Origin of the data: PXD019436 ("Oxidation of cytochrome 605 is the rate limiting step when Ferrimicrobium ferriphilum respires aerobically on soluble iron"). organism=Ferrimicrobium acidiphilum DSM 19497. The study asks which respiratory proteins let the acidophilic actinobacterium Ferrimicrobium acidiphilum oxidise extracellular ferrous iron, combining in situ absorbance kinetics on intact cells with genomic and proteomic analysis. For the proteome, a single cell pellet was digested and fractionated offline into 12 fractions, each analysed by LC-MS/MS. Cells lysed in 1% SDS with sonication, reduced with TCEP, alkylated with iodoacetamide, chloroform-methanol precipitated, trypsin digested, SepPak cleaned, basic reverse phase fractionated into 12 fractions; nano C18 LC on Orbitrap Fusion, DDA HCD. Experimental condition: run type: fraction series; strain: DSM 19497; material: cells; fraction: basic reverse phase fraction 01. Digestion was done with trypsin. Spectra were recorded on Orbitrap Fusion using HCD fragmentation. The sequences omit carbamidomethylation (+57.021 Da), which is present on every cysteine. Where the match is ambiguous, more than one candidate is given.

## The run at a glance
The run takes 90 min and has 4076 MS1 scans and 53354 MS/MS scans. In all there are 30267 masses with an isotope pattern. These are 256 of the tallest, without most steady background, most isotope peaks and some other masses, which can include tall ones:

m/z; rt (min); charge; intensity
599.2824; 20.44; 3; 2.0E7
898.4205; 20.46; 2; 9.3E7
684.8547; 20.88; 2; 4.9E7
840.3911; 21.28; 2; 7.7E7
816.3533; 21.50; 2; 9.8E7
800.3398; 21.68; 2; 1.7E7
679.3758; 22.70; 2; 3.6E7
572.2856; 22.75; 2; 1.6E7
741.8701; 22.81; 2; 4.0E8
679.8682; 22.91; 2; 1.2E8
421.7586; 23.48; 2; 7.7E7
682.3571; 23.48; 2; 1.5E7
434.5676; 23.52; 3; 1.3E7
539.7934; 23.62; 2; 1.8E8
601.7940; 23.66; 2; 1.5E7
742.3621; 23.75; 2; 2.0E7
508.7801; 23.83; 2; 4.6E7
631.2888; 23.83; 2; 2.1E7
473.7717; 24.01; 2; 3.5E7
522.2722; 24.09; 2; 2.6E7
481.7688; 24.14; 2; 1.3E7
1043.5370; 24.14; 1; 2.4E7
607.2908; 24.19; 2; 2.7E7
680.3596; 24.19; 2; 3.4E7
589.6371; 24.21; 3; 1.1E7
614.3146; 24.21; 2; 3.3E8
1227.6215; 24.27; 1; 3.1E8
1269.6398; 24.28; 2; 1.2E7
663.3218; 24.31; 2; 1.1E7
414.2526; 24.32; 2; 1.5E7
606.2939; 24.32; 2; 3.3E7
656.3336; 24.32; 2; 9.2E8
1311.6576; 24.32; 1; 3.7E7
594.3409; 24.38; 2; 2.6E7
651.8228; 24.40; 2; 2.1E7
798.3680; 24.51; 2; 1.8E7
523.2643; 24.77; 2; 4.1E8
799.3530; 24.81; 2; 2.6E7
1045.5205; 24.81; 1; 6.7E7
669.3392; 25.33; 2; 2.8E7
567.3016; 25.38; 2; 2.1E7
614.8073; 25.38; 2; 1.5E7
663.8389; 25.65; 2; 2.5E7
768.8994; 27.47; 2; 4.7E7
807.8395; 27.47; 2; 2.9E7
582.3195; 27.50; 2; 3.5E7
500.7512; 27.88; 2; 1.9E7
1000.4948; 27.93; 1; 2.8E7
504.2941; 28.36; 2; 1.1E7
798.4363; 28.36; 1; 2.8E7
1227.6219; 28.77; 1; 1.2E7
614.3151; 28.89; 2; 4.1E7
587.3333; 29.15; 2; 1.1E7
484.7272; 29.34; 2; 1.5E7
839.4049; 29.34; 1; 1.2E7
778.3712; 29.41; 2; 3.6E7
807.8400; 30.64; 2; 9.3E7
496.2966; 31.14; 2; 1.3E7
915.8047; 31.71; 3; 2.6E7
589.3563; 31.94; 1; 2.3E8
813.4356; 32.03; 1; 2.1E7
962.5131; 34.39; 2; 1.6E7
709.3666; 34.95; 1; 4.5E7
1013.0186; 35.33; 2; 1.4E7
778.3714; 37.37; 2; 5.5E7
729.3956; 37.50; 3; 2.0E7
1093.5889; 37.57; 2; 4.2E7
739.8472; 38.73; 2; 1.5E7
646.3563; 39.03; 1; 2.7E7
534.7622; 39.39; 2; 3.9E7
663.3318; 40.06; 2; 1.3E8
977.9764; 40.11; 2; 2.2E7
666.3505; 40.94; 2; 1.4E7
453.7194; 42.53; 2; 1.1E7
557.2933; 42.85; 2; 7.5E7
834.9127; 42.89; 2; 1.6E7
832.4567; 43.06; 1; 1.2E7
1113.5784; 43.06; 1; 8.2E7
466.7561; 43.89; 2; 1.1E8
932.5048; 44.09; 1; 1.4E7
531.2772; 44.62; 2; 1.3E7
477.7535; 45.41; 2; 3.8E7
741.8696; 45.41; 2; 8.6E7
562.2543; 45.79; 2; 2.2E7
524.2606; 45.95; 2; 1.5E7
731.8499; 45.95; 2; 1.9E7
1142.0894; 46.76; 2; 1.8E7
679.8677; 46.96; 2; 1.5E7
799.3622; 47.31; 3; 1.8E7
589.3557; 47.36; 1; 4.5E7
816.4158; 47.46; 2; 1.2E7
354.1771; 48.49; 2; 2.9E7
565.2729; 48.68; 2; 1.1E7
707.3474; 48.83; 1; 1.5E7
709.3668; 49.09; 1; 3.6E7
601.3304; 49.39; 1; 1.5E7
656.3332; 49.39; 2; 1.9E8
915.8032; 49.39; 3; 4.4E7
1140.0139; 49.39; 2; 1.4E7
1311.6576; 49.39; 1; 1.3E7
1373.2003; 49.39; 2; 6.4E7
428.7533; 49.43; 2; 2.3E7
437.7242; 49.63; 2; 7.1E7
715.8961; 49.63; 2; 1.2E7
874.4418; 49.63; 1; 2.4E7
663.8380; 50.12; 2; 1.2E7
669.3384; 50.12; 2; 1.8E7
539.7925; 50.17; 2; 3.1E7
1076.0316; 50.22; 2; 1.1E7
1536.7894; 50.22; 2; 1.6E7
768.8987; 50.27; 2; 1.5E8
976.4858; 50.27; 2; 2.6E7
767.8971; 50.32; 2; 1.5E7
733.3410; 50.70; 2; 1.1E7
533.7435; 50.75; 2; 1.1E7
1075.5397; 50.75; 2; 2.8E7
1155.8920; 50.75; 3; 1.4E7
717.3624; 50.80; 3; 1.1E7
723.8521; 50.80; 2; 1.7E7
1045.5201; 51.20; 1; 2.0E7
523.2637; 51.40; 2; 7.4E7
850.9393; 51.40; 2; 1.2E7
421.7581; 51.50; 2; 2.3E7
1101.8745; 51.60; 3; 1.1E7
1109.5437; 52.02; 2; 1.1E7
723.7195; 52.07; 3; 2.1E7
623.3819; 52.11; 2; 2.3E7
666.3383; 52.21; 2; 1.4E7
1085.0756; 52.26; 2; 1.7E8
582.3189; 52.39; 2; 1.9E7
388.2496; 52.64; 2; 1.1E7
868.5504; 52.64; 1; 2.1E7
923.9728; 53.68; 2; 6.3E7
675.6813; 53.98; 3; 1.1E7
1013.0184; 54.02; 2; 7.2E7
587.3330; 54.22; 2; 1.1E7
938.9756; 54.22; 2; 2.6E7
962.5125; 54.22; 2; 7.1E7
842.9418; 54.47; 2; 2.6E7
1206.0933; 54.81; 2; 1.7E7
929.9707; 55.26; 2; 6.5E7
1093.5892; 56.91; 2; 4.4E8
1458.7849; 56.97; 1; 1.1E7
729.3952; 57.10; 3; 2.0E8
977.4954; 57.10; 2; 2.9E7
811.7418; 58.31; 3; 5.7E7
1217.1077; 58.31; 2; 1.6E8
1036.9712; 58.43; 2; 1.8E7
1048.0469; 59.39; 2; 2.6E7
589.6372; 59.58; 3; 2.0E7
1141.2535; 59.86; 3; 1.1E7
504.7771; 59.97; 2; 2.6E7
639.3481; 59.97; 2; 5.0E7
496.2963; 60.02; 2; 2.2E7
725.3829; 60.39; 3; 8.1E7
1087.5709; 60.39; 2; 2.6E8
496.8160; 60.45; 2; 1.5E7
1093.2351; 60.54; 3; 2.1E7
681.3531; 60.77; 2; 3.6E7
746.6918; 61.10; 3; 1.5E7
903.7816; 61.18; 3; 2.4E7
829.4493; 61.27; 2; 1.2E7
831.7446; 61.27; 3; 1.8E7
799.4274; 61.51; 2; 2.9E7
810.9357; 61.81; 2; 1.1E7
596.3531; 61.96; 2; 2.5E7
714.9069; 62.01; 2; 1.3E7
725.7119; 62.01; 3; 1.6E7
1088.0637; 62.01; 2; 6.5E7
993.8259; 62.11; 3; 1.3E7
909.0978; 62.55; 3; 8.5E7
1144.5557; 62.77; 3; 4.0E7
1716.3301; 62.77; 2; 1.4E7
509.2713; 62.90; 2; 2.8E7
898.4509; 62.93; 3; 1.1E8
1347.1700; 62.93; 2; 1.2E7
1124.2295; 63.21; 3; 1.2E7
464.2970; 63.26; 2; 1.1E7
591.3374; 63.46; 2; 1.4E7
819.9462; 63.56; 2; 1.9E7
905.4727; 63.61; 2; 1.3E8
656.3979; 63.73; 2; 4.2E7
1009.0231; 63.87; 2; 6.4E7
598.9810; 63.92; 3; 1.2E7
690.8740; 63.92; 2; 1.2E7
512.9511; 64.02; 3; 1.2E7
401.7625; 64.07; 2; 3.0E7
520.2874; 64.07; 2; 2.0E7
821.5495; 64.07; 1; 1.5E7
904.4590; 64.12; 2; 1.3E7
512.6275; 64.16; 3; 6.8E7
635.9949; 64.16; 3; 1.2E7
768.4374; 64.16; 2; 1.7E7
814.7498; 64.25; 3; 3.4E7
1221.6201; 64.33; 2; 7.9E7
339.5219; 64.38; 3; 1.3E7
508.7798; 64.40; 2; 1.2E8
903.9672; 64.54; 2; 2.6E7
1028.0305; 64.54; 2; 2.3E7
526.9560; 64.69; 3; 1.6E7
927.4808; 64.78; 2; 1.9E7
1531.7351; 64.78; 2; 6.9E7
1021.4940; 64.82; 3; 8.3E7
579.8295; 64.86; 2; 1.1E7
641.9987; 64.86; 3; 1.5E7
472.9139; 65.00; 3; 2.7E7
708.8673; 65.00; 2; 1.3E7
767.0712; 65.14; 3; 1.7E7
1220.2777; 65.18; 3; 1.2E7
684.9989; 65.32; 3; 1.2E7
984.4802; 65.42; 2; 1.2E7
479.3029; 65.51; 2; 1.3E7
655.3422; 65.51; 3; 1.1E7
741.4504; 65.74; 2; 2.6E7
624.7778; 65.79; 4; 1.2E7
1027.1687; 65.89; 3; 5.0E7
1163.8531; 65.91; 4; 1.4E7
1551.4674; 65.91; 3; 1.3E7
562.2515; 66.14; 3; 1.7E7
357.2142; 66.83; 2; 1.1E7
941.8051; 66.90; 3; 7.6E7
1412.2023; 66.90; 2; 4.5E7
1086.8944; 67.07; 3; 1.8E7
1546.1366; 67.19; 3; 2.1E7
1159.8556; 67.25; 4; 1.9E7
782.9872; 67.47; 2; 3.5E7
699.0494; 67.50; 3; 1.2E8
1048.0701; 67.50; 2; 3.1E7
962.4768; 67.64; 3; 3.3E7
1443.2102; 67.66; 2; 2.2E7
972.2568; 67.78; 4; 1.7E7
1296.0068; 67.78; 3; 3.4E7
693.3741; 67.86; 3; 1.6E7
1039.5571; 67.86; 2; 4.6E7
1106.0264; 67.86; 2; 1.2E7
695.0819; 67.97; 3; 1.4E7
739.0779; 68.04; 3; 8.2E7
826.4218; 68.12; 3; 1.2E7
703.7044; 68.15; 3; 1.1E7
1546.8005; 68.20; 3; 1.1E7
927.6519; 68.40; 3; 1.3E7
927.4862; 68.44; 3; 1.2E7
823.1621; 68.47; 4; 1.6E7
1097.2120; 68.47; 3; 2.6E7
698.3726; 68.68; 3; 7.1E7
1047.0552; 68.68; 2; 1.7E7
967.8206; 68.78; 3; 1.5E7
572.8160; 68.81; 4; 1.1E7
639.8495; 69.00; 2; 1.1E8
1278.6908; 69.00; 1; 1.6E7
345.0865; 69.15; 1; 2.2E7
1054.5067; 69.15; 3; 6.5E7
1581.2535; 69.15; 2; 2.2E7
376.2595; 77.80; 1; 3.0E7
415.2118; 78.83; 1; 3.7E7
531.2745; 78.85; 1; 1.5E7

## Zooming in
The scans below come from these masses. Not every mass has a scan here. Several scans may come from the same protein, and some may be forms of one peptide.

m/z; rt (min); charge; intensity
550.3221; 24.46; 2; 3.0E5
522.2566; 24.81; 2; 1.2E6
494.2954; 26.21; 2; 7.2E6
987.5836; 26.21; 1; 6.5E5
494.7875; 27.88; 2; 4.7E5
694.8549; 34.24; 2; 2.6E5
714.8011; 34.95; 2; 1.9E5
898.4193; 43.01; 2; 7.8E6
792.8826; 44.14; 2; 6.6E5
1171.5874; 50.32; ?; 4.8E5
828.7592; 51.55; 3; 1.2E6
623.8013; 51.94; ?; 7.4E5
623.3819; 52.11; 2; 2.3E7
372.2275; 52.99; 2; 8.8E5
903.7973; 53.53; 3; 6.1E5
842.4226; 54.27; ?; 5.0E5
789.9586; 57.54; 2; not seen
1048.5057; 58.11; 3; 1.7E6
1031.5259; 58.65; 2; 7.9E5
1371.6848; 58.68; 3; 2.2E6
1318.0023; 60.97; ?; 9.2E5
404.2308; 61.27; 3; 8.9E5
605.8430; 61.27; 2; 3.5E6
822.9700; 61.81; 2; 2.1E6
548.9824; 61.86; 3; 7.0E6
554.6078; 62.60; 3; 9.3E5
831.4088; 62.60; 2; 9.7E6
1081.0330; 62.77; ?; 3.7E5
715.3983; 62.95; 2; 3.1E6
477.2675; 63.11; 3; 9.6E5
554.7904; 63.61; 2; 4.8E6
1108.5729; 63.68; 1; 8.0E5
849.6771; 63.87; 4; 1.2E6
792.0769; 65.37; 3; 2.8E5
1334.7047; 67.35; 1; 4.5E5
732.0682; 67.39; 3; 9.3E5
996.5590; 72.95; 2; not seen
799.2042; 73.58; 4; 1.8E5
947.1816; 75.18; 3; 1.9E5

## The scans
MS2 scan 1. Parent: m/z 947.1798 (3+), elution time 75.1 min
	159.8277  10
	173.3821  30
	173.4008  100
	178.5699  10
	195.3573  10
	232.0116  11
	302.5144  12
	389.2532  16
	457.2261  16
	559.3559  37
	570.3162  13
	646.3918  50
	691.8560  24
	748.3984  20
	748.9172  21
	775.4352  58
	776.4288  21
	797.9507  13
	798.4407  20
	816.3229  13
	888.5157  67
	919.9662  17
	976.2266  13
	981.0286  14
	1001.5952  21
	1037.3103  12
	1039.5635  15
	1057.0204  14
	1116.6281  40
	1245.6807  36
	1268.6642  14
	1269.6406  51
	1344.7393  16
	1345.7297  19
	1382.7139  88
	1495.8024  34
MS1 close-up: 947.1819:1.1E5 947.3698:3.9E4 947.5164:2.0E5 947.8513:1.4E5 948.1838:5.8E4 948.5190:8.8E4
Top candidate: DLDIDLVDRDVILVEDIIESGLTLR
Certainty: secure
Protein: Hypoxanthine phosphoribosyltransferase (hpt, A0A0D8FUN1)
Peak annotations: {"y3": 389.2532, "b4": 457.2261, "y5": 559.3559, "y6": 646.3918, "b12(2+)": 691.8560, "b13(2+)": 748.3984, "y7": 775.4352, "b14(2+)": 797.9507, "y8": 888.5157, "b16(2+)": 919.9662, "y9": 1001.5952, "y10": 1116.6281, "y11": 1245.6807, "b11": 1269.6406, "y12": 1344.7393, "b12": 1382.7139, "b13": 1495.8024}

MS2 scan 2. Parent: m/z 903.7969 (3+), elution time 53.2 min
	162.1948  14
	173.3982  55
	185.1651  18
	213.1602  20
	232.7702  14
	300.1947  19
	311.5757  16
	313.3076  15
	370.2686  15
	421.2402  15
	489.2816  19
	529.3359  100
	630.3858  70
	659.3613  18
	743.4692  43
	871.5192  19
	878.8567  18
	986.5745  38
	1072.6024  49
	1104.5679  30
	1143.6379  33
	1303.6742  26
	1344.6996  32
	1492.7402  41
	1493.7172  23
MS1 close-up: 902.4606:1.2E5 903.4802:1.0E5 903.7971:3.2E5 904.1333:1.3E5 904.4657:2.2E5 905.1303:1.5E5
Top candidate: VISLQTYANNIDSM[Oxidation]ASNQITPTAIK
Certainty: probable
Protein: Lipoprotein (FEAC_17750, A0A0D8FT10)
Peak annotations: {"a2": 185.1651, "b2": 213.1602, "b3": 300.1947, "y5": 529.3359, "y6": 630.3858, "y7": 743.4692, "y8": 871.5192, "y10": 1072.6024, "b10": 1104.5679, "y11": 1143.6379, "y14": 1492.7402}

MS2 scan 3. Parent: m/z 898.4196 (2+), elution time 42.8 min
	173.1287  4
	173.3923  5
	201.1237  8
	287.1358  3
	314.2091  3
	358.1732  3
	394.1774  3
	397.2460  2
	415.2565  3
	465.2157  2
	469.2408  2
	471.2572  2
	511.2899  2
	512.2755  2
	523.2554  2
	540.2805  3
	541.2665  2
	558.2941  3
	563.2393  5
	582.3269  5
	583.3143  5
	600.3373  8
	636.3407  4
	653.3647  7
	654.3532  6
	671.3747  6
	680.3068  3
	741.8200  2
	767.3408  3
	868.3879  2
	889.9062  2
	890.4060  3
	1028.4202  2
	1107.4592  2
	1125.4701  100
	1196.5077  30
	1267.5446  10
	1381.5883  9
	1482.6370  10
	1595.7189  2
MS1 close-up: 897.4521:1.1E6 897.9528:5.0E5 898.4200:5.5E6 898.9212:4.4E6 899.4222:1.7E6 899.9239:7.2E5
Top candidate: not identified

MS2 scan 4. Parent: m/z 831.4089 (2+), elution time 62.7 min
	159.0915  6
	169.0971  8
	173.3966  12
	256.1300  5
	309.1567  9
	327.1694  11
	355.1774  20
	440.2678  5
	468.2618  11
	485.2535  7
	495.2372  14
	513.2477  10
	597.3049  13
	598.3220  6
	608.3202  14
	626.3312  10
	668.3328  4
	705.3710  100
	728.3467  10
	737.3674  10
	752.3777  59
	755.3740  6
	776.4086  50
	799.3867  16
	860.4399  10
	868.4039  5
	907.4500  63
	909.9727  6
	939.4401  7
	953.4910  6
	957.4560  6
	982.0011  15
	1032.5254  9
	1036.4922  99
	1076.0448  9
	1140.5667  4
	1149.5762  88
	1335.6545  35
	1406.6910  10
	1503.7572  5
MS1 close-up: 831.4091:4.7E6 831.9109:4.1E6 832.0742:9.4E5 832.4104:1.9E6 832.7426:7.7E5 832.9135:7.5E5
Top candidate: SAPAWLEMAPAGFSAR
Certainty: secure
Protein: Small ribosomal subunit protein uS4 (rpsD, A0A0D8FYR5)
Peak annotations: {"immonium W": 159.0915, "internal AP": 169.0971, "b3": 256.1300, "b4-H2O": 309.1567, "b4": 327.1694, "internal PAW": 355.1774, "internal PAWL": 468.2618, "a5": 485.2535, "b5-H2O": 495.2372, "b5": 513.2477, "internal PAWLE": 597.3049, "y6": 608.3202, "b6": 626.3312, "y12(2+)": 668.3328, "y7": 705.3710, "internal PAWLEM": 728.3467, "b7-H2O": 737.3674, "y14(2+)": 752.3777, "b7": 755.3740, "y8": 776.4086, "b8-H2O": 868.4039, "y9": 907.4500, "b9-H2O": 939.4401, "b9": 957.4560, "y10": 1036.4922, "y11": 1149.5762, "y12": 1335.6545, "y13": 1406.6910, "y14": 1503.7572}

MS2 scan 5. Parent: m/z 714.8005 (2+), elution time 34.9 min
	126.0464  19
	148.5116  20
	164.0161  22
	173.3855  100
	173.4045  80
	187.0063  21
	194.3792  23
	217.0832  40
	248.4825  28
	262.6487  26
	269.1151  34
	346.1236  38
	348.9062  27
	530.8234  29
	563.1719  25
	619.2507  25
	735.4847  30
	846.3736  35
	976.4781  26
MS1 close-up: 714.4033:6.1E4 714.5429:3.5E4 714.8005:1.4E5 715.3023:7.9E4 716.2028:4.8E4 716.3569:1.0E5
Top candidate: SEELCQVDAQSY
Certainty: probable
Protein: Formiminotransferase-cyclodeaminase (FEAC_16140, A0A0D8FTS9)
Peak annotations: {"b2": 217.0832, "y2": 269.1151, "b3": 346.1236, "b5": 619.2507, "b7": 846.3736}

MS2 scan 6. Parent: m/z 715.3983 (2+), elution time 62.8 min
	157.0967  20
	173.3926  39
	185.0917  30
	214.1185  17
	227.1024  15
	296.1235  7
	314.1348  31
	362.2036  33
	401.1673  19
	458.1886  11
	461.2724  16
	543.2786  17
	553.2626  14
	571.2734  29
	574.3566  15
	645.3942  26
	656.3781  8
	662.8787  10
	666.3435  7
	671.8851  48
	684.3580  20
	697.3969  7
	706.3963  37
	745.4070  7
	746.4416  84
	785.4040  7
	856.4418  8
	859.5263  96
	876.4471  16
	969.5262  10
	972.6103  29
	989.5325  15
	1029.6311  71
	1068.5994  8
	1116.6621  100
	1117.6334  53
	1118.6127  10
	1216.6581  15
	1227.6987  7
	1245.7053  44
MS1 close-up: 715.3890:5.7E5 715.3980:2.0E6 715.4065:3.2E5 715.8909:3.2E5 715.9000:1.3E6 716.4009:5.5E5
Top candidate: SPQ[Deamidated]SGLLTALVGSAK
Certainty: secure
Protein: Lipoprotein (FEAC_17750, A0A0D8FT10)
Peak annotations: {"a2": 157.0967, "b2": 185.0917, "internal PQ[Deamidated]": 227.1024, "b3-H2O": 296.1235, "b3": 314.1348, "y4": 362.2036, "b4": 401.1673, "b5": 458.1886, "y5": 461.2724, "a6": 543.2786, "b6-H2O": 553.2626, "b6": 571.2734, "y6": 574.3566, "y7": 645.3942, "y14-H2O(2+)": 662.8787, "b7-H2O": 666.3435, "y14(2+)": 671.8851, "b7": 684.3580, "parent-H2O(2+)": 706.3963, "y8": 746.4416, "b8": 785.4040, "b9": 856.4418, "y9": 859.5263, "b10": 969.5262, "y10": 972.6103, "y11": 1029.6311, "b11": 1068.5994, "y12": 1116.6621, "y13-H2O": 1227.6987, "y13": 1245.7053}

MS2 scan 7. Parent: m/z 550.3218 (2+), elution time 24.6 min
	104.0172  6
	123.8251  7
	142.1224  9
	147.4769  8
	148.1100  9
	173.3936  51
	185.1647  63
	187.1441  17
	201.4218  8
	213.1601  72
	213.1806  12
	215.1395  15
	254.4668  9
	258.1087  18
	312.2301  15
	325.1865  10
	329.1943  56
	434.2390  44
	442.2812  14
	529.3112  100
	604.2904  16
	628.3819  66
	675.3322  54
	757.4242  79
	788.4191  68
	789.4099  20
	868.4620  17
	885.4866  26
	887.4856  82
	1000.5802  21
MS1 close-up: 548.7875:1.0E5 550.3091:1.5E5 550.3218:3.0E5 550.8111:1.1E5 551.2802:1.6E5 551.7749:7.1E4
Top candidate: VLVLAQEEAK
Certainty: secure
Protein: ATP-dependent Clp protease ATP-binding subunit ClpC1 (clpC1, A0A0D8FUM5)
Peak annotations: {"a2": 185.1647, "b2": 213.1601, "b3": 312.2301, "y5": 604.2904, "y6": 675.3322, "y7": 788.4191, "y8": 887.4856, "y9": 1000.5802}
Likely also present: LTQEVSLPGR, 2+, precursor 550.31. Ions: b2 215.1395, y3 329.1943, y4 442.2812, y5 529.3112, y6 628.3819, y7 757.4242, y8 885.4866

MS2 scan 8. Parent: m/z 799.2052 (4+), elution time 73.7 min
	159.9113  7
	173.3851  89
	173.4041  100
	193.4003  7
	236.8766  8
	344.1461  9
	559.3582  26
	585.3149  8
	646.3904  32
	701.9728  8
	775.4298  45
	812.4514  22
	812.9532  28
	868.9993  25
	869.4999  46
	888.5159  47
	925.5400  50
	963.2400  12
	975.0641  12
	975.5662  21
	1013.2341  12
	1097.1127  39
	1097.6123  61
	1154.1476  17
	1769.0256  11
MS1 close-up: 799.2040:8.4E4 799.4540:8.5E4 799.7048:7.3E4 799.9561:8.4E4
Compared with scan 1, this peptide measures about 354.27 Da heavier. Shared peaks include scan 1's y5, y6, y7 and y8. Moved by the same mass, divided by the ion's charge: scan 1's b12(2+) to 868.9993 (b15(2+) here), b13(2+) to 925.5400 (b16(2+) here), b16(2+) to 1097.1127 (b19(2+) here).
Top candidate: IIKDLDIDLVDRDVILVEDIIESGLTLR
Certainty: probable
Protein: Hypoxanthine phosphoribosyltransferase (hpt, A0A0D8FUN1)
Peak annotations: {"internal DLD": 344.1461, "y5": 559.3582, "y6": 646.3904, "y7": 775.4298, "b14(2+)": 812.4514, "b14(2+)+i": 812.9532, "b15(2+)": 868.9993, "b15(2+)+i": 869.4999, "y8": 888.5159, "b16(2+)": 925.5400, "b17(2+)": 975.0641, "b17(2+)+i": 975.5662, "b19(2+)": 1097.1127, "b19(2+)+i": 1097.6123}

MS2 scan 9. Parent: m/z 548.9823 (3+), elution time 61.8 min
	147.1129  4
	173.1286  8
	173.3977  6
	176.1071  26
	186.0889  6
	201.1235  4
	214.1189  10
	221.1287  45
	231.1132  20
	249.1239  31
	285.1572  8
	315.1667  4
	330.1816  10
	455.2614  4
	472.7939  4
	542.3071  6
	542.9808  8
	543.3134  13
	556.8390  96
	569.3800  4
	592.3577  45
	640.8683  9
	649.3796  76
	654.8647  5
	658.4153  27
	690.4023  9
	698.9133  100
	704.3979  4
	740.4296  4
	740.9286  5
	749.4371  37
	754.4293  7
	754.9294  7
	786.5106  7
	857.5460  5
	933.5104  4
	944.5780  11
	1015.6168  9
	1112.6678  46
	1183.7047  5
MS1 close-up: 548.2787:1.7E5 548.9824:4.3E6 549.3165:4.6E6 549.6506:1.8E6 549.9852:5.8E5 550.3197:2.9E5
Top candidate: FTVNAPASAKPITSLK
Certainty: secure
Protein: Lipoprotein (FEAC_17750, A0A0D8FT10)
Peak annotations: {"y1": 147.1129, "internal TV-CO": 173.1286, "internal NA": 186.0889, "internal TV": 201.1235, "internal VN": 214.1189, "a2": 221.1287, "b2-H2O": 231.1132, "b2": 249.1239, "internal VNA": 285.1572, "internal TVN": 315.1667, "b3-H2O": 330.1816, "internal PASAK": 455.2614, "y9(2+)": 472.7939, "parent-H2O(3+)": 542.9808, "parent-NH3(3+)": 543.3134, "y11(2+)": 556.8390, "y12(2+)": 592.3577, "y13-NH3(2+)": 640.8683, "y13(2+)": 649.3796, "y6": 658.4153, "y14-NH3(2+)": 690.4023, "y14(2+)": 698.9133, "y15-H2O(2+)": 740.4296, "y15-NH3(2+)": 740.9286, "y15(2+)": 749.4371, "y7": 786.5106, "y8": 857.5460, "y9": 944.5780, "y10": 1015.6168, "y11": 1112.6678, "y12": 1183.7047}

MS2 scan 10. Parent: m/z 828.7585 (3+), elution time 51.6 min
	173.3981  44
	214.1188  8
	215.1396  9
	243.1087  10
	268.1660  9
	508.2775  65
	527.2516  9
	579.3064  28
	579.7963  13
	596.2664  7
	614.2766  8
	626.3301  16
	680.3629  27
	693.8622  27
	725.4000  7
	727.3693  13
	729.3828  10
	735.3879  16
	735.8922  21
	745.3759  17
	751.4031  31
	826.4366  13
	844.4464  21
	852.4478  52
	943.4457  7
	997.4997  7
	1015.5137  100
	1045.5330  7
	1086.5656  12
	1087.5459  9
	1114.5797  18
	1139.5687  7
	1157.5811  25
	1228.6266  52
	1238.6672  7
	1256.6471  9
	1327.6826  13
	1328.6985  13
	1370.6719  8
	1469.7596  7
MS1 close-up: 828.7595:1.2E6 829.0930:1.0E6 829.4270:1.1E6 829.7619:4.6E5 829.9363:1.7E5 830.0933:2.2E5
Top candidate: ITADGSSIVGGQAVNVYTATAPYTK
Certainty: secure
Protein: Lipoprotein (FEAC_17750, A0A0D8FT10)
Peak annotations: {"internal VN": 214.1188, "b2": 215.1396, "internal GGQ": 243.1087, "b3-H2O": 268.1660, "y4": 508.2775, "b6-H2O": 527.2516, "y5": 579.3064, "b7-H2O": 614.2766, "y6": 680.3629, "b8-H2O": 727.3693, "b8": 745.3759, "y7": 751.4031, "b9-H2O": 826.4366, "b9": 844.4464, "y8": 852.4478, "y9-H2O": 997.4997, "y9": 1015.5137, "y10": 1114.5797, "b13-H2O": 1139.5687, "b13": 1157.5811, "y11": 1228.6266, "b14": 1256.6471, "y12": 1327.6826, "b16": 1469.7596}

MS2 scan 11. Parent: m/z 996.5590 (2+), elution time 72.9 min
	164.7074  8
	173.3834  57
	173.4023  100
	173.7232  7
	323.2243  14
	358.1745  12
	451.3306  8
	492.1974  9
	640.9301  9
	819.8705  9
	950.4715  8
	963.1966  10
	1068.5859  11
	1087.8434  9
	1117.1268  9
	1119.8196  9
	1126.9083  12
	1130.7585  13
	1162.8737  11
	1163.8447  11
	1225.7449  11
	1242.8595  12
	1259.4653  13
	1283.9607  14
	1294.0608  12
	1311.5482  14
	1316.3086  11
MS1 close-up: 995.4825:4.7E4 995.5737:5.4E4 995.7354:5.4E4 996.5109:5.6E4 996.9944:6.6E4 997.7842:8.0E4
Top candidate: unknown

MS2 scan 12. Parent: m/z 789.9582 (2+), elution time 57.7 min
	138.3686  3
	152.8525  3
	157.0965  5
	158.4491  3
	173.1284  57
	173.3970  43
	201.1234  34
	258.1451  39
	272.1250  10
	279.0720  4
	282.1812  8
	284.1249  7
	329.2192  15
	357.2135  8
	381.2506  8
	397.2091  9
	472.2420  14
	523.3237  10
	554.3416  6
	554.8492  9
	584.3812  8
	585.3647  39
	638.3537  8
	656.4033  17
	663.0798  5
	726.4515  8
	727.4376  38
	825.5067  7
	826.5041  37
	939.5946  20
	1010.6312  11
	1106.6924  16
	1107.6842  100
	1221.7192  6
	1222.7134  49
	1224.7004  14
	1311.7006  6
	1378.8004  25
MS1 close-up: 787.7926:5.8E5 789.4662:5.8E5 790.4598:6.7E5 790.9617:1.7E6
Top candidate: TVGVDPALVAAPQ[Deamidated]VIK
Certainty: probable
Protein: DUF929 domain-containing protein (FEAC_12650, A0A0D8FV04)
Peak annotations: {"internal VG": 157.0965, "a2": 173.1284, "b2": 201.1234, "b3": 258.1451, "internal GVD": 272.1250, "internal PAL": 282.1812, "internal DPA": 284.1249, "a4": 329.2192, "b4": 357.2135, "internal PALV": 381.2506, "internal DPAL": 397.2091, "b5": 472.2420, "internal PALVAA": 523.3237, "y11(2+)": 554.3416, "y5": 585.3647, "y6": 656.4033, "y7": 727.4376, "y8": 826.5041, "y9": 939.5946, "y10": 1010.6312, "y11": 1107.6842, "y12": 1222.7134, "y14": 1378.8004}

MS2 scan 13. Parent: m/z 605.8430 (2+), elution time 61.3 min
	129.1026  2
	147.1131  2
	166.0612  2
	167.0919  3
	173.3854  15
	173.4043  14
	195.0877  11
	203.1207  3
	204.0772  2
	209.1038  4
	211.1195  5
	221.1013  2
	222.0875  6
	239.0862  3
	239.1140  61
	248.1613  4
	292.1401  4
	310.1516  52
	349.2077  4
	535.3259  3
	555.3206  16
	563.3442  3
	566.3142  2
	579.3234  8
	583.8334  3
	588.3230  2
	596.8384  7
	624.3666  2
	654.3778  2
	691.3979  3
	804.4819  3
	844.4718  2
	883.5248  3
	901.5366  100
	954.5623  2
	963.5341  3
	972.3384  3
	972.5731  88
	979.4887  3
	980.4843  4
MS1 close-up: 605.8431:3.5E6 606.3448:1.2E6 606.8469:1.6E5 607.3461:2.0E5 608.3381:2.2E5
Top candidate: THAPLQTLTTK
Certainty: secure
Protein: DUF929 domain-containing protein (FEAC_12650, A0A0D8FV04)
Peak annotations: {"y1-H2O": 129.1026, "y1": 147.1131, "internal HA": 209.1038, "a2": 211.1195, "b2-H2O": 221.1013, "b2": 239.1140, "y2": 248.1613, "b3-H2O": 292.1401, "b3": 310.1516, "y3": 349.2077, "y10(2+)": 555.3206, "y5": 563.3442, "parent-H2O(2+)": 596.8384, "y6": 691.3979, "y7": 804.4819, "b8-H2O": 844.4718, "y8-H2O": 883.5248, "y8": 901.5366, "y9-H2O": 954.5623, "b9": 963.5341, "y9": 972.5731}

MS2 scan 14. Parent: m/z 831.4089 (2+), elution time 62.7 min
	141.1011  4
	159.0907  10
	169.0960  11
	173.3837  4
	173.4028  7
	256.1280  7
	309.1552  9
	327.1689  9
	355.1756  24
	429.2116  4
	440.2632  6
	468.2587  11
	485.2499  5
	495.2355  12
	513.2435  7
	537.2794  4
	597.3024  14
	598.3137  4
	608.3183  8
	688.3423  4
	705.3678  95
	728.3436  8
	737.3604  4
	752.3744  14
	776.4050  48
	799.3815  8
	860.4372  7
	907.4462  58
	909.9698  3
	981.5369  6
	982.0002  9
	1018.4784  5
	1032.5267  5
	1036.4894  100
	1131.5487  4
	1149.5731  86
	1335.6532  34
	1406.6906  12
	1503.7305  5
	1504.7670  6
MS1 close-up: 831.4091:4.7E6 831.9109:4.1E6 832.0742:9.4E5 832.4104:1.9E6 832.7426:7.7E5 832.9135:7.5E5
The same precursor as scan 4 and at about the same time. Shared peaks include that scan's y8, y9, y10, y11, y12, y13, y14 and y14(2+).
Top candidate: SAPAWLEMAPAGFSAR
Certainty: secure
Protein: Small ribosomal subunit protein uS4 (rpsD, A0A0D8FYR5)
Peak annotations: {"internal AP-CO": 141.1011, "immonium W": 159.0907, "internal AP": 169.0960, "b3": 256.1280, "b4-H2O": 309.1552, "b4": 327.1689, "internal PAW": 355.1756, "internal WLE": 429.2116, "internal PAWL": 468.2587, "a5": 485.2499, "b5-H2O": 495.2355, "b5": 513.2435, "y5": 537.2794, "internal PAWLE": 597.3024, "y6": 608.3183, "y7-NH3": 688.3423, "y7": 705.3678, "internal PAWLEM": 728.3436, "b7-H2O": 737.3604, "y14(2+)": 752.3744, "y8": 776.4050, "y9": 907.4462, "y10-H2O": 1018.4784, "y10": 1036.4894, "y11": 1149.5731, "y12": 1335.6532, "y13": 1406.6906, "y14": 1503.7305}

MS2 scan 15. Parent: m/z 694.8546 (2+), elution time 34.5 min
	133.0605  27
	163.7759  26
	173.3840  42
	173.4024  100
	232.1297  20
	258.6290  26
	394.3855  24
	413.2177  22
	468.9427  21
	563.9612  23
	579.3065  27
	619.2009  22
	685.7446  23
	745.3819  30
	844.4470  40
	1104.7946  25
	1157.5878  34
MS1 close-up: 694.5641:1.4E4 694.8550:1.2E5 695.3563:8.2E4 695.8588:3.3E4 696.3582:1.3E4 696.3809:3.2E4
Against scan 10, this peptide measures about 1095.56 Da lighter. Shared peaks include that scan's b8, b9 and b13. Shifted by that mass: scan 10's y12 to 232.1297 (y2 here).
Top candidate: ITADGSSIVGGQAVN
Certainty: probable
Protein: Lipoprotein (FEAC_17750, A0A0D8FT10)
Peak annotations: {"y1": 133.0605, "y2": 232.1297, "y4-H2O": 413.2177, "b8": 745.3819, "b9": 844.4470, "b13": 1157.5878}

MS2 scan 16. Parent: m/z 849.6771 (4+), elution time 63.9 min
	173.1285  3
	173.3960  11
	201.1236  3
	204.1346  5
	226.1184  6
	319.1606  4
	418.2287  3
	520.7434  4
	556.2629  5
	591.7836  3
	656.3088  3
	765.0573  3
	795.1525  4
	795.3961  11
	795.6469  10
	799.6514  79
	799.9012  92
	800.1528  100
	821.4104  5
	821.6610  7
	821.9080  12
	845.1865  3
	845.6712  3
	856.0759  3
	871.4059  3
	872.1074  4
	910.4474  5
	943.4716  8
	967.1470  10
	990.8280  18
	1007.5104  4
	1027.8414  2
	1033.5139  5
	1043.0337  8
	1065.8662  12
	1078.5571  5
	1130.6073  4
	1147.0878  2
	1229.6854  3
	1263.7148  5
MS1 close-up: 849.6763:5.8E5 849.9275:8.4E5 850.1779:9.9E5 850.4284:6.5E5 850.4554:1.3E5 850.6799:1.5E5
Top candidate: ISPQAAVDASYHAAGASPTSFHVNETVGIVVN[Deamidated]GK
Certainty: probable
Protein: Lipoprotein (FEAC_17750, A0A0D8FT10)
Peak annotations: {"a2": 173.1285, "b2": 201.1236, "y2": 204.1346, "y3": 319.1606, "y4": 418.2287, "y23(3+)": 765.0573, "y32(4+)": 799.6514, "y32(4+)+i": 799.9012, "y32(4+)+2i": 800.1528, "y33(4+)": 821.4104, "y33(4+)+i": 821.6610, "y33(4+)+2i": 821.9080, "parent-H2O(4+)": 845.1865, "y26(3+)": 872.1074, "y27(3+)": 910.4474, "y29(3+)": 967.1470, "y30(3+)": 990.8280, "y20(2+)": 1007.5104, "y31(3+)": 1033.5139, "y21(2+)": 1043.0337, "y32(3+)": 1065.8662, "y22(2+)": 1078.5571, "y11": 1130.6073, "y23(2+)": 1147.0878, "y12": 1229.6854}

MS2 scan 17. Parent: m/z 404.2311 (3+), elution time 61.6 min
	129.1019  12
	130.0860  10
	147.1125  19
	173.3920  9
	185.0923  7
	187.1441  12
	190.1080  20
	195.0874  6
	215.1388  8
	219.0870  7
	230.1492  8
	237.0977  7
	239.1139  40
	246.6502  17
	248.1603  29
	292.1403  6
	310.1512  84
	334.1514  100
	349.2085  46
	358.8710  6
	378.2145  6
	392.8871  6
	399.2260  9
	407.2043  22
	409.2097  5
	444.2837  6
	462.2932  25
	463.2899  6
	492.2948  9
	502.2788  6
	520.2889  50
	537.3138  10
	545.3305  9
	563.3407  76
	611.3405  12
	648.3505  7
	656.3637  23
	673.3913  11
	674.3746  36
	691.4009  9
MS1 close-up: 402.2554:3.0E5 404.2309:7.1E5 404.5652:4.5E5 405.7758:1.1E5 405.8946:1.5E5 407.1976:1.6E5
The same neutral mass as scan 13, at another charge and at about the same time. The peaks in common include that scan's b2, b3, y1, y2, y3, y5 and y6.
Top candidate: THAPLQTLTTK
Certainty: secure
Protein: DUF929 domain-containing protein (FEAC_12650, A0A0D8FV04)
Peak annotations: {"y1-H2O": 129.1019, "y1-NH3": 130.0860, "y1": 147.1125, "internal TL-CO": 187.1441, "internal TL": 215.1388, "y2-H2O": 230.1492, "b2": 239.1139, "y2": 248.1603, "b3-H2O": 292.1403, "b3": 310.1512, "y3": 349.2085, "b4": 407.2043, "y4-H2O": 444.2837, "y4": 462.2932, "a5": 492.2948, "b5-H2O": 502.2788, "b5": 520.2889, "y5-H2O": 545.3305, "y5": 563.3407, "b6": 648.3505, "y6-H2O": 673.3913, "y6-NH3": 674.3746, "y6": 691.4009}

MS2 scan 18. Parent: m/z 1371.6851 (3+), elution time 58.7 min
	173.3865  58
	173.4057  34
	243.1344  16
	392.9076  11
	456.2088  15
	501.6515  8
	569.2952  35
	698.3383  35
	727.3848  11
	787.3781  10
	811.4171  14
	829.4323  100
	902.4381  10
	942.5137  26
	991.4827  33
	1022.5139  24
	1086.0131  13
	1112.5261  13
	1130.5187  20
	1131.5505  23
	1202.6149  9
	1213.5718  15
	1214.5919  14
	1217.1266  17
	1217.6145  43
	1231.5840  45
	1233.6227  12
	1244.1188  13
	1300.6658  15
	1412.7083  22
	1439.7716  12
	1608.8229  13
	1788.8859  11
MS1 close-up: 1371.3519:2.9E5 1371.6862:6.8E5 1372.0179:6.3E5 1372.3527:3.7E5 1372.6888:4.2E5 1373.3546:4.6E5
Top candidate: no reliable match

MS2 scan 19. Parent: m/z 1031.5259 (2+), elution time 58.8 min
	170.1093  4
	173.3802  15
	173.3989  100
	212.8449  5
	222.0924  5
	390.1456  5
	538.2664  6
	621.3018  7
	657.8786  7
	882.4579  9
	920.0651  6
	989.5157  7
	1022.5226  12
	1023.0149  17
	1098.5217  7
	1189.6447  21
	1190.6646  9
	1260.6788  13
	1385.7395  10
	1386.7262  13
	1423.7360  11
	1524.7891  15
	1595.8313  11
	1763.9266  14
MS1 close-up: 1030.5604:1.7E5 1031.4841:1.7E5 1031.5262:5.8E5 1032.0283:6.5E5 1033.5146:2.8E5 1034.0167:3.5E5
Top candidate: PSNPAATYASLTENLSALNK
Certainty: probable
Protein: Lipoprotein (FEAC_17750, A0A0D8FT10)
Peak annotations: {"b6": 538.2664, "b7-H2O": 621.3018, "y17(2+)": 882.4579, "y9": 989.5157, "parent-H2O(2+)": 1022.5226, "parent-NH3(2+)": 1023.0149, "y11": 1189.6447, "y12": 1260.6788, "y13": 1423.7360, "y14": 1524.7891, "y15": 1595.8313, "y17": 1763.9266}

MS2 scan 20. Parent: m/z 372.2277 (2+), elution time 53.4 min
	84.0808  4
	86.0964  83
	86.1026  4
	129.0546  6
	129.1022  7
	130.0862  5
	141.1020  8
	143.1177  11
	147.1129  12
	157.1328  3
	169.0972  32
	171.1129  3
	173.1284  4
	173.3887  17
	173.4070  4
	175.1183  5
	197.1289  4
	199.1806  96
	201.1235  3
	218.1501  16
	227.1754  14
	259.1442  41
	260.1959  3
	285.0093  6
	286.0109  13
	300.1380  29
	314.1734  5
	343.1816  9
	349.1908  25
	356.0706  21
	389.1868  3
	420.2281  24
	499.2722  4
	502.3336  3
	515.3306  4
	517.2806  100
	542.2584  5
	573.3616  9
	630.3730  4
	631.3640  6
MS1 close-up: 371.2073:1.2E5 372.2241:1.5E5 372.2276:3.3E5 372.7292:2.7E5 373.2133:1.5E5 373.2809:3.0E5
Top candidate: LIPAMAK
Certainty: secure
Protein: Lipoprotein (FEAC_17750, A0A0D8FT10)
Peak annotations: {"immonium K-NH3": 84.0808, "immonium L/I": 86.0964, "y1-H2O": 129.1022, "y1-NH3": 130.0862, "internal PA-CO": 141.1020, "y1": 147.1129, "internal PA": 169.0972, "a2": 199.1806, "y2-NH3": 201.1235, "y2": 218.1501, "b2": 227.1754, "y5(2+)": 259.1442, "internal PAM": 300.1380, "y3": 349.1908, "y4": 420.2281, "y5": 517.2806}

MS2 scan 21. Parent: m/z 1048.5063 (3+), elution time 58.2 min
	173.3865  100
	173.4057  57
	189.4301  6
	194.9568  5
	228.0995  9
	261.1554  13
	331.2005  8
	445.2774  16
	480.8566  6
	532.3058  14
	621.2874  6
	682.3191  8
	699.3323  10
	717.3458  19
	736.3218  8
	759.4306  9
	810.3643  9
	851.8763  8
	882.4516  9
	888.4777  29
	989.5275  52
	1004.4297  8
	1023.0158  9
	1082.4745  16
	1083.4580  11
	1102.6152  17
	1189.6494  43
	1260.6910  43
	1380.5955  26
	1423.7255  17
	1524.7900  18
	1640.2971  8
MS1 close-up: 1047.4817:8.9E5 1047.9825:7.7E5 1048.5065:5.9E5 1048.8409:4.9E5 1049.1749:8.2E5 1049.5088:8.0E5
Relative to scan 19, this peptide measures about 1081.46 Da heavier. Shared peaks include scan 19's y9, y11, y12, y13, y14 and y17(2+).
Top candidate: GSTISGDVYSDPSNPAATYASLTENLSALNK
Certainty: probable
Protein: Lipoprotein (FEAC_17750, A0A0D8FT10)
Peak annotations: {"b3-H2O": 228.0995, "y2": 261.1554, "y4": 445.2774, "y5": 532.3058, "b8-H2O": 699.3323, "b8": 717.3458, "y7": 759.4306, "y17(2+)": 882.4516, "y8": 888.4777, "y9": 989.5275, "y20-NH3(2+)": 1023.0158, "b11": 1082.4745, "y10": 1102.6152, "y11": 1189.6494, "y12": 1260.6910, "b14": 1380.5955, "y13": 1423.7255, "y14": 1524.7900}

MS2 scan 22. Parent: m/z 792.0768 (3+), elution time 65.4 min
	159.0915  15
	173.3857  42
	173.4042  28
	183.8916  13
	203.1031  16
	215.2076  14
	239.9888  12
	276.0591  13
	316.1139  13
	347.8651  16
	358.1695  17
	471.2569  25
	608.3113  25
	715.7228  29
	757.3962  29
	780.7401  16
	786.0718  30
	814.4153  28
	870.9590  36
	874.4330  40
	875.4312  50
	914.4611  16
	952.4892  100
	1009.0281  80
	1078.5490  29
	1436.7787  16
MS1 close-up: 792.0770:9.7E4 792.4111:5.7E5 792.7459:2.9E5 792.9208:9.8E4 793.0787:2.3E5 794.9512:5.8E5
Top candidate: NDKLYINAGGIHGSGLSVTSGWK
Certainty: probable
Protein: Lipoprotein (FEAC_17750, A0A0D8FT10)
Peak annotations: {"immonium W": 159.0915, "b3": 358.1695, "b4": 471.2569, "y12(2+)": 608.3113, "y21(3+)": 715.7228, "y16(2+)": 757.3962, "parent-H2O(3+)": 786.0718, "y17(2+)": 814.4153, "y18(2+)": 870.9590, "y19(2+)": 952.4892, "y20(2+)": 1009.0281, "y11": 1078.5490}

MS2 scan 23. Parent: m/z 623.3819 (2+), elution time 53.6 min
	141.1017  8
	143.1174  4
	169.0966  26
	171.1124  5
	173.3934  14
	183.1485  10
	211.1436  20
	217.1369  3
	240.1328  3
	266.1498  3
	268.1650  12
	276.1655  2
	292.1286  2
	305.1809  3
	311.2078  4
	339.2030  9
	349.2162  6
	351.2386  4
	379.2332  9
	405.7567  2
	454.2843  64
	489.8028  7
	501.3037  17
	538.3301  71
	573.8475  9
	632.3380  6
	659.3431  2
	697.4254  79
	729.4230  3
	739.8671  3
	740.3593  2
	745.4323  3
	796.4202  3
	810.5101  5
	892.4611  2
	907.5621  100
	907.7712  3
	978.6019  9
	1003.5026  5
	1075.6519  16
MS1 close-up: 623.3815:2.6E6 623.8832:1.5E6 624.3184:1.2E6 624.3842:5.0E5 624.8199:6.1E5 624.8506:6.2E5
Top candidate: no confident match

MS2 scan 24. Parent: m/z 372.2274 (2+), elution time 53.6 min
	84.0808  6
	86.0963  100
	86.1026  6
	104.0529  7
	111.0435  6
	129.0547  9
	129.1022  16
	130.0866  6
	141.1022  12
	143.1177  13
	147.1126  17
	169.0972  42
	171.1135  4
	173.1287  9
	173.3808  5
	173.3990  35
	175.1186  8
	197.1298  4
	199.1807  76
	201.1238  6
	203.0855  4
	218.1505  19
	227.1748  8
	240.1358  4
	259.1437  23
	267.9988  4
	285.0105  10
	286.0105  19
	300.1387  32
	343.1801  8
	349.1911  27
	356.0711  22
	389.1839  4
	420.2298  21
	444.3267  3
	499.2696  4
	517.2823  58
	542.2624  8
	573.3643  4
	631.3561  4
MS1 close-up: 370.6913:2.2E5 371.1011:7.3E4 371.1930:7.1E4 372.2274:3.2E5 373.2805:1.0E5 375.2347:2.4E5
Same precursor as scan 20 and at about the same time. Recurring here: scan 20's b2, y1, y2, y3, y4, y5 and y5(2+).
Top candidate: LIPAMAK
Certainty: secure
Protein: Lipoprotein (FEAC_17750, A0A0D8FT10)
Peak annotations: {"immonium K-NH3": 84.0808, "immonium L/I": 86.0963, "immonium M": 104.0529, "y1-H2O": 129.1022, "y1-NH3": 130.0866, "internal PA-CO": 141.1022, "y1": 147.1126, "internal PA": 169.0972, "a2": 199.1807, "y2-NH3": 201.1238, "internal AM": 203.0855, "y2": 218.1505, "b2": 227.1748, "y5(2+)": 259.1437, "internal PAM": 300.1387, "y3": 349.1911, "y4": 420.2298, "y5": 517.2823}

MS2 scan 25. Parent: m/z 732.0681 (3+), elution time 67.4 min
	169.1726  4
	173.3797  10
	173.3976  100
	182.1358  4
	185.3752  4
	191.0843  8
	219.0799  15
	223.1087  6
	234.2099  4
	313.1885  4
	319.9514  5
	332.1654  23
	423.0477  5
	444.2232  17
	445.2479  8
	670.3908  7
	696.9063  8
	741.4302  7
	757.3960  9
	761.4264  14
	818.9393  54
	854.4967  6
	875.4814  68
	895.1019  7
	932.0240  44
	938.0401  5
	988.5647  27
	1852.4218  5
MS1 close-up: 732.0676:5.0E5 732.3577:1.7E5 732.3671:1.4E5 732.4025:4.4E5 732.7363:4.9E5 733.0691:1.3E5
Top candidate: SMLLIDEADRPVLALLPGDR
Certainty: secure
Protein: Proline--tRNA ligase (proS, A0A0D8FWE4)
Peak annotations: {"a2": 191.0843, "b2": 219.0799, "b3": 332.1654, "y4": 444.2232, "b4": 445.2479, "y6": 670.3908, "y13(2+)": 696.9063, "y7": 741.4302, "y14(2+)": 761.4264, "y15(2+)": 818.9393, "y16(2+)": 875.4814, "y17(2+)": 932.0240, "y18(2+)": 988.5647}

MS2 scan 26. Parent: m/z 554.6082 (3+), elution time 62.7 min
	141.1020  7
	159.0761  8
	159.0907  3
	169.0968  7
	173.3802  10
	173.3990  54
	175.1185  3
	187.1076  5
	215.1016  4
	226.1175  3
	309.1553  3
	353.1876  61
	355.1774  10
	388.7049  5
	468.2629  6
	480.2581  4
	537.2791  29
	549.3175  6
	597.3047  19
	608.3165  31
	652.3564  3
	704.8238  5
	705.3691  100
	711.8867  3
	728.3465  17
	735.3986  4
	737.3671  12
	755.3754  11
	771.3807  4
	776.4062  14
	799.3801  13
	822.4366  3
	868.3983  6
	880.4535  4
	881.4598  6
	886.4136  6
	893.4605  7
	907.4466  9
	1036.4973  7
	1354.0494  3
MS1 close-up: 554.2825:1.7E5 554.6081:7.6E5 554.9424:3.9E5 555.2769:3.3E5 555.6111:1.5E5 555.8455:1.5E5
The same neutral mass as scan 4, at another charge and at about the same time. Shared peaks include that scan's b7, y6, y7, y8, y9 and y10.
Top candidate: SAPAWLEMAPAGFSAR
Certainty: secure
Protein: Small ribosomal subunit protein uS4 (rpsD, A0A0D8FYR5)
Peak annotations: {"internal AP-CO": 141.1020, "b2": 159.0761, "immonium W": 159.0907, "internal AP": 169.0968, "y1": 175.1185, "internal PAG": 226.1175, "b4-H2O": 309.1553, "y7(2+)": 353.1876, "internal PAW": 355.1774, "y8(2+)": 388.7049, "internal PAWL": 468.2629, "y4": 480.2581, "y5": 537.2791, "internal PAWLE": 597.3047, "y6": 608.3165, "y7": 705.3691, "internal PAWLEM": 728.3465, "b7-H2O": 737.3671, "b7": 755.3754, "y8": 776.4062, "b8-H2O": 868.3983, "b8": 886.4136, "y9": 907.4466, "y10": 1036.4973}

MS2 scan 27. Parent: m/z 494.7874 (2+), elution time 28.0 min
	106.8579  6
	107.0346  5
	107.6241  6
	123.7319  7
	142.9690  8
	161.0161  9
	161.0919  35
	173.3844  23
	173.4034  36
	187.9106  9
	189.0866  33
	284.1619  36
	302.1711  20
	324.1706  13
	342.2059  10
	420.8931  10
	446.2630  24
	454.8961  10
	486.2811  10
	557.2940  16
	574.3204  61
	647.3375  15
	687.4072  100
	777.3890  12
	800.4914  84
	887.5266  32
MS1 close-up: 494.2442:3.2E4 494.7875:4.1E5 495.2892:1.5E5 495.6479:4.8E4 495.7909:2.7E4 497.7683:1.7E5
Top candidate: TSLIQGLQ[Deamidated]K
Certainty: probable
Protein: DUF929 domain-containing protein (FEAC_12650, A0A0D8FV04)
Peak annotations: {"a2": 161.0919, "b2": 189.0866, "b3-H2O": 284.1619, "b3": 302.1711, "y4": 446.2630, "parent-NH3(2+)": 486.2811, "y5-NH3": 557.2940, "y5": 574.3204, "y6": 687.4072, "y7": 800.4914, "y8": 887.5266}

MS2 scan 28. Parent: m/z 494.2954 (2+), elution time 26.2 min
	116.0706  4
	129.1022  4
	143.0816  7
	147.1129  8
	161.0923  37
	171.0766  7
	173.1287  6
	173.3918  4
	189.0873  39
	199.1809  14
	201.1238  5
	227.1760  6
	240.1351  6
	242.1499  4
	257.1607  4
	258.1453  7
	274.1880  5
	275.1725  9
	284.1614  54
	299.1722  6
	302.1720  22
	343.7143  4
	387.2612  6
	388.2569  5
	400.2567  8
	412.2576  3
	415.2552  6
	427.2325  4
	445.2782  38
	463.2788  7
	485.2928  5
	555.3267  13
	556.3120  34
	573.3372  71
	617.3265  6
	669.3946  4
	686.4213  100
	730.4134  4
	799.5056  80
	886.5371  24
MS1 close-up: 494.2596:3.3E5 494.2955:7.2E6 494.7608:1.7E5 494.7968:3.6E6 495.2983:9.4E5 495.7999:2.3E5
Compared with scan 27, the neutral mass is about 0.98 Da lighter. The peaks in common include scan 27's b2 and b3. Moved by the same mass: scan 27's y4 to 445.2782, y5 to 573.3372, y6 to 686.4213, y7 to 799.5056, y8 to 886.5371.
Top candidate: TSLIQGLQK
Certainty: secure
Protein: DUF929 domain-containing protein (FEAC_12650, A0A0D8FV04)
Peak annotations: {"y1-H2O": 129.1022, "y1": 147.1129, "a2": 161.0923, "b2-H2O": 171.0766, "internal SL-CO": 173.1287, "b2": 189.0873, "internal LI-CO": 199.1809, "internal SL": 201.1238, "internal LI": 227.1760, "internal IQ": 242.1499, "y2-H2O": 257.1607, "y2-NH3": 258.1453, "y2": 275.1725, "b3-H2O": 284.1614, "internal IQG": 299.1722, "b3": 302.1720, "y6(2+)": 343.7143, "a4": 387.2612, "y3": 388.2569, "y7(2+)": 400.2567, "internal LIQG": 412.2576, "b4": 415.2552, "internal QGLQ": 427.2325, "y4": 445.2782, "parent-H2O(2+)": 485.2928, "y5-NH3": 556.3120, "y5": 573.3372, "y6-NH3": 669.3946, "y6": 686.4213, "y7": 799.5056, "y8": 886.5371}

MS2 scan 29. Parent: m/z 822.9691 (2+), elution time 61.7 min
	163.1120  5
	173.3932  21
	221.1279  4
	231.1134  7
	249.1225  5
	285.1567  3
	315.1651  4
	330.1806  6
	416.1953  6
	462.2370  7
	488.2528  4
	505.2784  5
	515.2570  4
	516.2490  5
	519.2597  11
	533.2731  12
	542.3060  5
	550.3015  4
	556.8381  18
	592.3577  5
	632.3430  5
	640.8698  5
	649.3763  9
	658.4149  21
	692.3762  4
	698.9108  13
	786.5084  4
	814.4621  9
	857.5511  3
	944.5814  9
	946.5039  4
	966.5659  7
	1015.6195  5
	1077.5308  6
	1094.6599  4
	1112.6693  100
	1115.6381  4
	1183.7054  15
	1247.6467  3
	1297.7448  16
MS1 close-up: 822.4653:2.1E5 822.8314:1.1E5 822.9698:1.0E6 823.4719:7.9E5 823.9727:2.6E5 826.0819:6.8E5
The same neutral mass as scan 9, at another charge and at about the same time. Recurring here: scan 9's y9, y10, y11, y11(2+), y12, y12(2+), y13(2+) and y14(2+).
Top candidate: FTVNAPASAKPITSLK
Certainty: secure
Protein: Lipoprotein (FEAC_17750, A0A0D8FT10)
Peak annotations: {"a2": 221.1279, "b2-H2O": 231.1134, "b2": 249.1225, "internal VNA": 285.1567, "internal TVN": 315.1651, "b3-H2O": 330.1806, "b4": 462.2370, "a5": 505.2784, "b5-H2O": 515.2570, "b5-NH3": 516.2490, "b5": 533.2731, "y11(2+)": 556.8381, "y12(2+)": 592.3577, "y13-NH3(2+)": 640.8698, "y13(2+)": 649.3763, "y6": 658.4149, "y14(2+)": 698.9108, "y7": 786.5084, "parent-NH3(2+)": 814.4621, "y8": 857.5511, "y9": 944.5814, "y10": 1015.6195, "y11-H2O": 1094.6599, "y11": 1112.6693, "y12": 1183.7054, "y13": 1297.7448}

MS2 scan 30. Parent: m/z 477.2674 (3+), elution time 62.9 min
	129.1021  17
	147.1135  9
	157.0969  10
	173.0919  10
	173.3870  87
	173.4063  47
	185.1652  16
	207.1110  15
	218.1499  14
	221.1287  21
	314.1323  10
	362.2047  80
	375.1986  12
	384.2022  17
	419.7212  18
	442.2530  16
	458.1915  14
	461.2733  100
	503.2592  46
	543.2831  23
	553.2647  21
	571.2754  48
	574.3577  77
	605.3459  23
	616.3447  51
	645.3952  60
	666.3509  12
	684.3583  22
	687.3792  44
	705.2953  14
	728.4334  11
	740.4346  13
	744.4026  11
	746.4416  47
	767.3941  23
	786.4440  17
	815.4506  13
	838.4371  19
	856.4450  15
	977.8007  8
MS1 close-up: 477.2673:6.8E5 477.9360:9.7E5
The same neutral mass as scan 6, at another charge and at about the same time. Shared peaks include scan 6's b6, b7, b9, y4, y5, y6, y7 and y8.
Top candidate: SPQ[Deamidated]SGLLTALVGSAK
Certainty: probable
Protein: Lipoprotein (FEAC_17750, A0A0D8FT10)
Peak annotations: {"y1-H2O": 129.1021, "y1": 147.1135, "a2": 157.0969, "y4-NH3(2+)": 173.0919, "y2": 218.1499, "b3": 314.1323, "y4": 362.2047, "b5": 458.1915, "y5": 461.2733, "a6": 543.2831, "b6-H2O": 553.2647, "b6": 571.2754, "y6": 574.3577, "y7": 645.3952, "b7-H2O": 666.3509, "b7": 684.3583, "y8-H2O": 728.4334, "y8": 746.4416, "b8-H2O": 767.3941, "b9-H2O": 838.4371, "b9": 856.4450}

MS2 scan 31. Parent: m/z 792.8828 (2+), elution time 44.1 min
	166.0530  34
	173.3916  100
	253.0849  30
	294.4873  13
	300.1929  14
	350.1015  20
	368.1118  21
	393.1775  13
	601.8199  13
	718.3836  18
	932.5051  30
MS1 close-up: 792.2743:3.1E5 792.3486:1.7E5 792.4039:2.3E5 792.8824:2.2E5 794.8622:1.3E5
Top candidate: VISLQTYANNIDSM[Oxidation]
Certainty: probable
Protein: Lipoprotein (FEAC_17750, A0A0D8FT10)
Peak annotations: {"y1": 166.0530, "y2": 253.0849, "b3": 300.1929, "y3-H2O": 350.1015, "y3": 368.1118, "internal QTY": 393.1775}

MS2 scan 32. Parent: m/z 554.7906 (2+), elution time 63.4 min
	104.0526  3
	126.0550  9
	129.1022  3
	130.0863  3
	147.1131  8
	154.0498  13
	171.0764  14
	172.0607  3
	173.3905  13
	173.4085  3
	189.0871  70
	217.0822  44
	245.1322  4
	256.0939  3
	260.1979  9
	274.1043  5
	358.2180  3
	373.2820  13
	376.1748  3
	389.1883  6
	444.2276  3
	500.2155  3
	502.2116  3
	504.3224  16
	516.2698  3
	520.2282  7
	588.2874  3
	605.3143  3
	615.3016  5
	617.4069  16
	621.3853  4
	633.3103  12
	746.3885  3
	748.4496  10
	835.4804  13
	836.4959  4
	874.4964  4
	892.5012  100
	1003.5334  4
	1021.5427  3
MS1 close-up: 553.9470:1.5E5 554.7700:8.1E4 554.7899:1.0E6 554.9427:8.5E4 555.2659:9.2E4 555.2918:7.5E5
Top candidate: SEGSMLMLLK
Certainty: secure
Protein: Lipoprotein (FEAC_17750, A0A0D8FT10)
Peak annotations: {"immonium M": 104.0526, "y1-H2O": 129.1022, "y1-NH3": 130.0863, "y1": 147.1131, "a2": 189.0871, "b2": 217.0822, "internal ML": 245.1322, "b3-H2O": 256.0939, "y2": 260.1979, "b3": 274.1043, "internal LML": 358.2180, "y3": 373.2820, "internal MLM": 376.1748, "internal GSML": 389.1883, "y4": 504.3224, "y5": 617.4069, "y6": 748.4496, "y7": 835.4804, "y8-H2O": 874.4964, "y8": 892.5012, "y9-H2O": 1003.5334, "y9": 1021.5427}

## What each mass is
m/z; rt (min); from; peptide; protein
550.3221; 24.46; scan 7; VLVLAQEEAK; clpC1
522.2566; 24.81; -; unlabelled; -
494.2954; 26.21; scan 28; TSLIQGLQK; DUF929 domain-containing protein (A0A0D8FV04)
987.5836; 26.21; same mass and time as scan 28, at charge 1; TSLIQGLQK; DUF929 domain-containing protein (A0A0D8FV04)
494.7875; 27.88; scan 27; TSLIQGLQ[Deamidated]K; DUF929 domain-containing protein (A0A0D8FV04)
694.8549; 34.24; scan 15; ITADGSSIVGGQAVN; Lipoprotein (A0A0D8FT10)
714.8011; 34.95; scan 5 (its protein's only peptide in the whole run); SEELCQVDAQSY; Formiminotransferase-cyclodeaminase (A0A0D8FTS9) (rests on one peptide)
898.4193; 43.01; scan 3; unlabelled; -
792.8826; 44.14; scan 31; VISLQTYANNIDSM[Oxidation]; Lipoprotein (A0A0D8FT10)
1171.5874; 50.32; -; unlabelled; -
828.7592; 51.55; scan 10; ITADGSSIVGGQAVNVYTATAPYTK; Lipoprotein (A0A0D8FT10)
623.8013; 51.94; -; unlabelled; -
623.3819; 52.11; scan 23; unlabelled; -
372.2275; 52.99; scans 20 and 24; LIPAMAK; Lipoprotein (A0A0D8FT10)
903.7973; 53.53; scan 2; VISLQTYANNIDSM[Oxidation]ASNQITPTAIK; Lipoprotein (A0A0D8FT10)
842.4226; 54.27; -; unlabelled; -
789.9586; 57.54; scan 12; TVGVDPALVAAPQ[Deamidated]VIK; DUF929 domain-containing protein (A0A0D8FV04)
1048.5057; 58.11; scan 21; GSTISGDVYSDPSNPAATYASLTENLSALNK; Lipoprotein (A0A0D8FT10)
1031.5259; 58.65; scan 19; PSNPAATYASLTENLSALNK; Lipoprotein (A0A0D8FT10)
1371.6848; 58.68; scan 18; unlabelled; -
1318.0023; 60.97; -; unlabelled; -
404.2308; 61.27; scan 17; THAPLQTLTTK; DUF929 domain-containing protein (A0A0D8FV04)
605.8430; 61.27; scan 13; THAPLQTLTTK; DUF929 domain-containing protein (A0A0D8FV04)
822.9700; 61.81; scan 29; FTVNAPASAKPITSLK; Lipoprotein (A0A0D8FT10)
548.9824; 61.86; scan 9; FTVNAPASAKPITSLK; Lipoprotein (A0A0D8FT10)
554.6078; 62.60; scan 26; SAPAWLEMAPAGFSAR; rpsD
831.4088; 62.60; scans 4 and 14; SAPAWLEMAPAGFSAR; rpsD
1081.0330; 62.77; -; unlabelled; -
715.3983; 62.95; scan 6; SPQ[Deamidated]SGLLTALVGSAK; Lipoprotein (A0A0D8FT10)
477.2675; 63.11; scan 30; SPQ[Deamidated]SGLLTALVGSAK; Lipoprotein (A0A0D8FT10)
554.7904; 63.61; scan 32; SEGSMLMLLK; Lipoprotein (A0A0D8FT10)
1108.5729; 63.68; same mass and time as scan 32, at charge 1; SEGSMLMLLK; Lipoprotein (A0A0D8FT10)
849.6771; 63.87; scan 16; ISPQAAVDASYHAAGASPTSFHVNETVGIVVN[Deamidated]GK; Lipoprotein (A0A0D8FT10)
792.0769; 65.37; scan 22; NDKLYINAGGIHGSGLSVTSGWK; Lipoprotein (A0A0D8FT10)
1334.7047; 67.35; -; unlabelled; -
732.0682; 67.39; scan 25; SMLLIDEADRPVLALLPGDR; proS
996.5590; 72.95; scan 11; unlabelled; -
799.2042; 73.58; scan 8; IIKDLDIDLVDRDVILVEDIIESGLTLR; hpt
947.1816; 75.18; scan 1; DLDIDLVDRDVILVEDIIESGLTLR; hpt

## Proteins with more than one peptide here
- Scans 1 and 8: 2 peptides of Hypoxanthine phosphoribosyltransferase (hpt, A0A0D8FUN1). These scans cover residues 86-113 of its 181 residues.
- Scans 2, 6, 9, 10, 15, 16, 19, 20, 21, 22, 24, 29, 30, 31 and 32: 12 peptides of Lipoprotein (FEAC_17750, A0A0D8FT10). These scans cover residues 44-77, 81-216 and 290-305 of its 307 residues.
- Scans 12, 13, 17, 27 and 28: 3 peptides of DUF929 domain-containing protein (FEAC_12650, A0A0D8FV04). These scans cover residues 69-84, 168-178 and 270-278 of its 280 residues.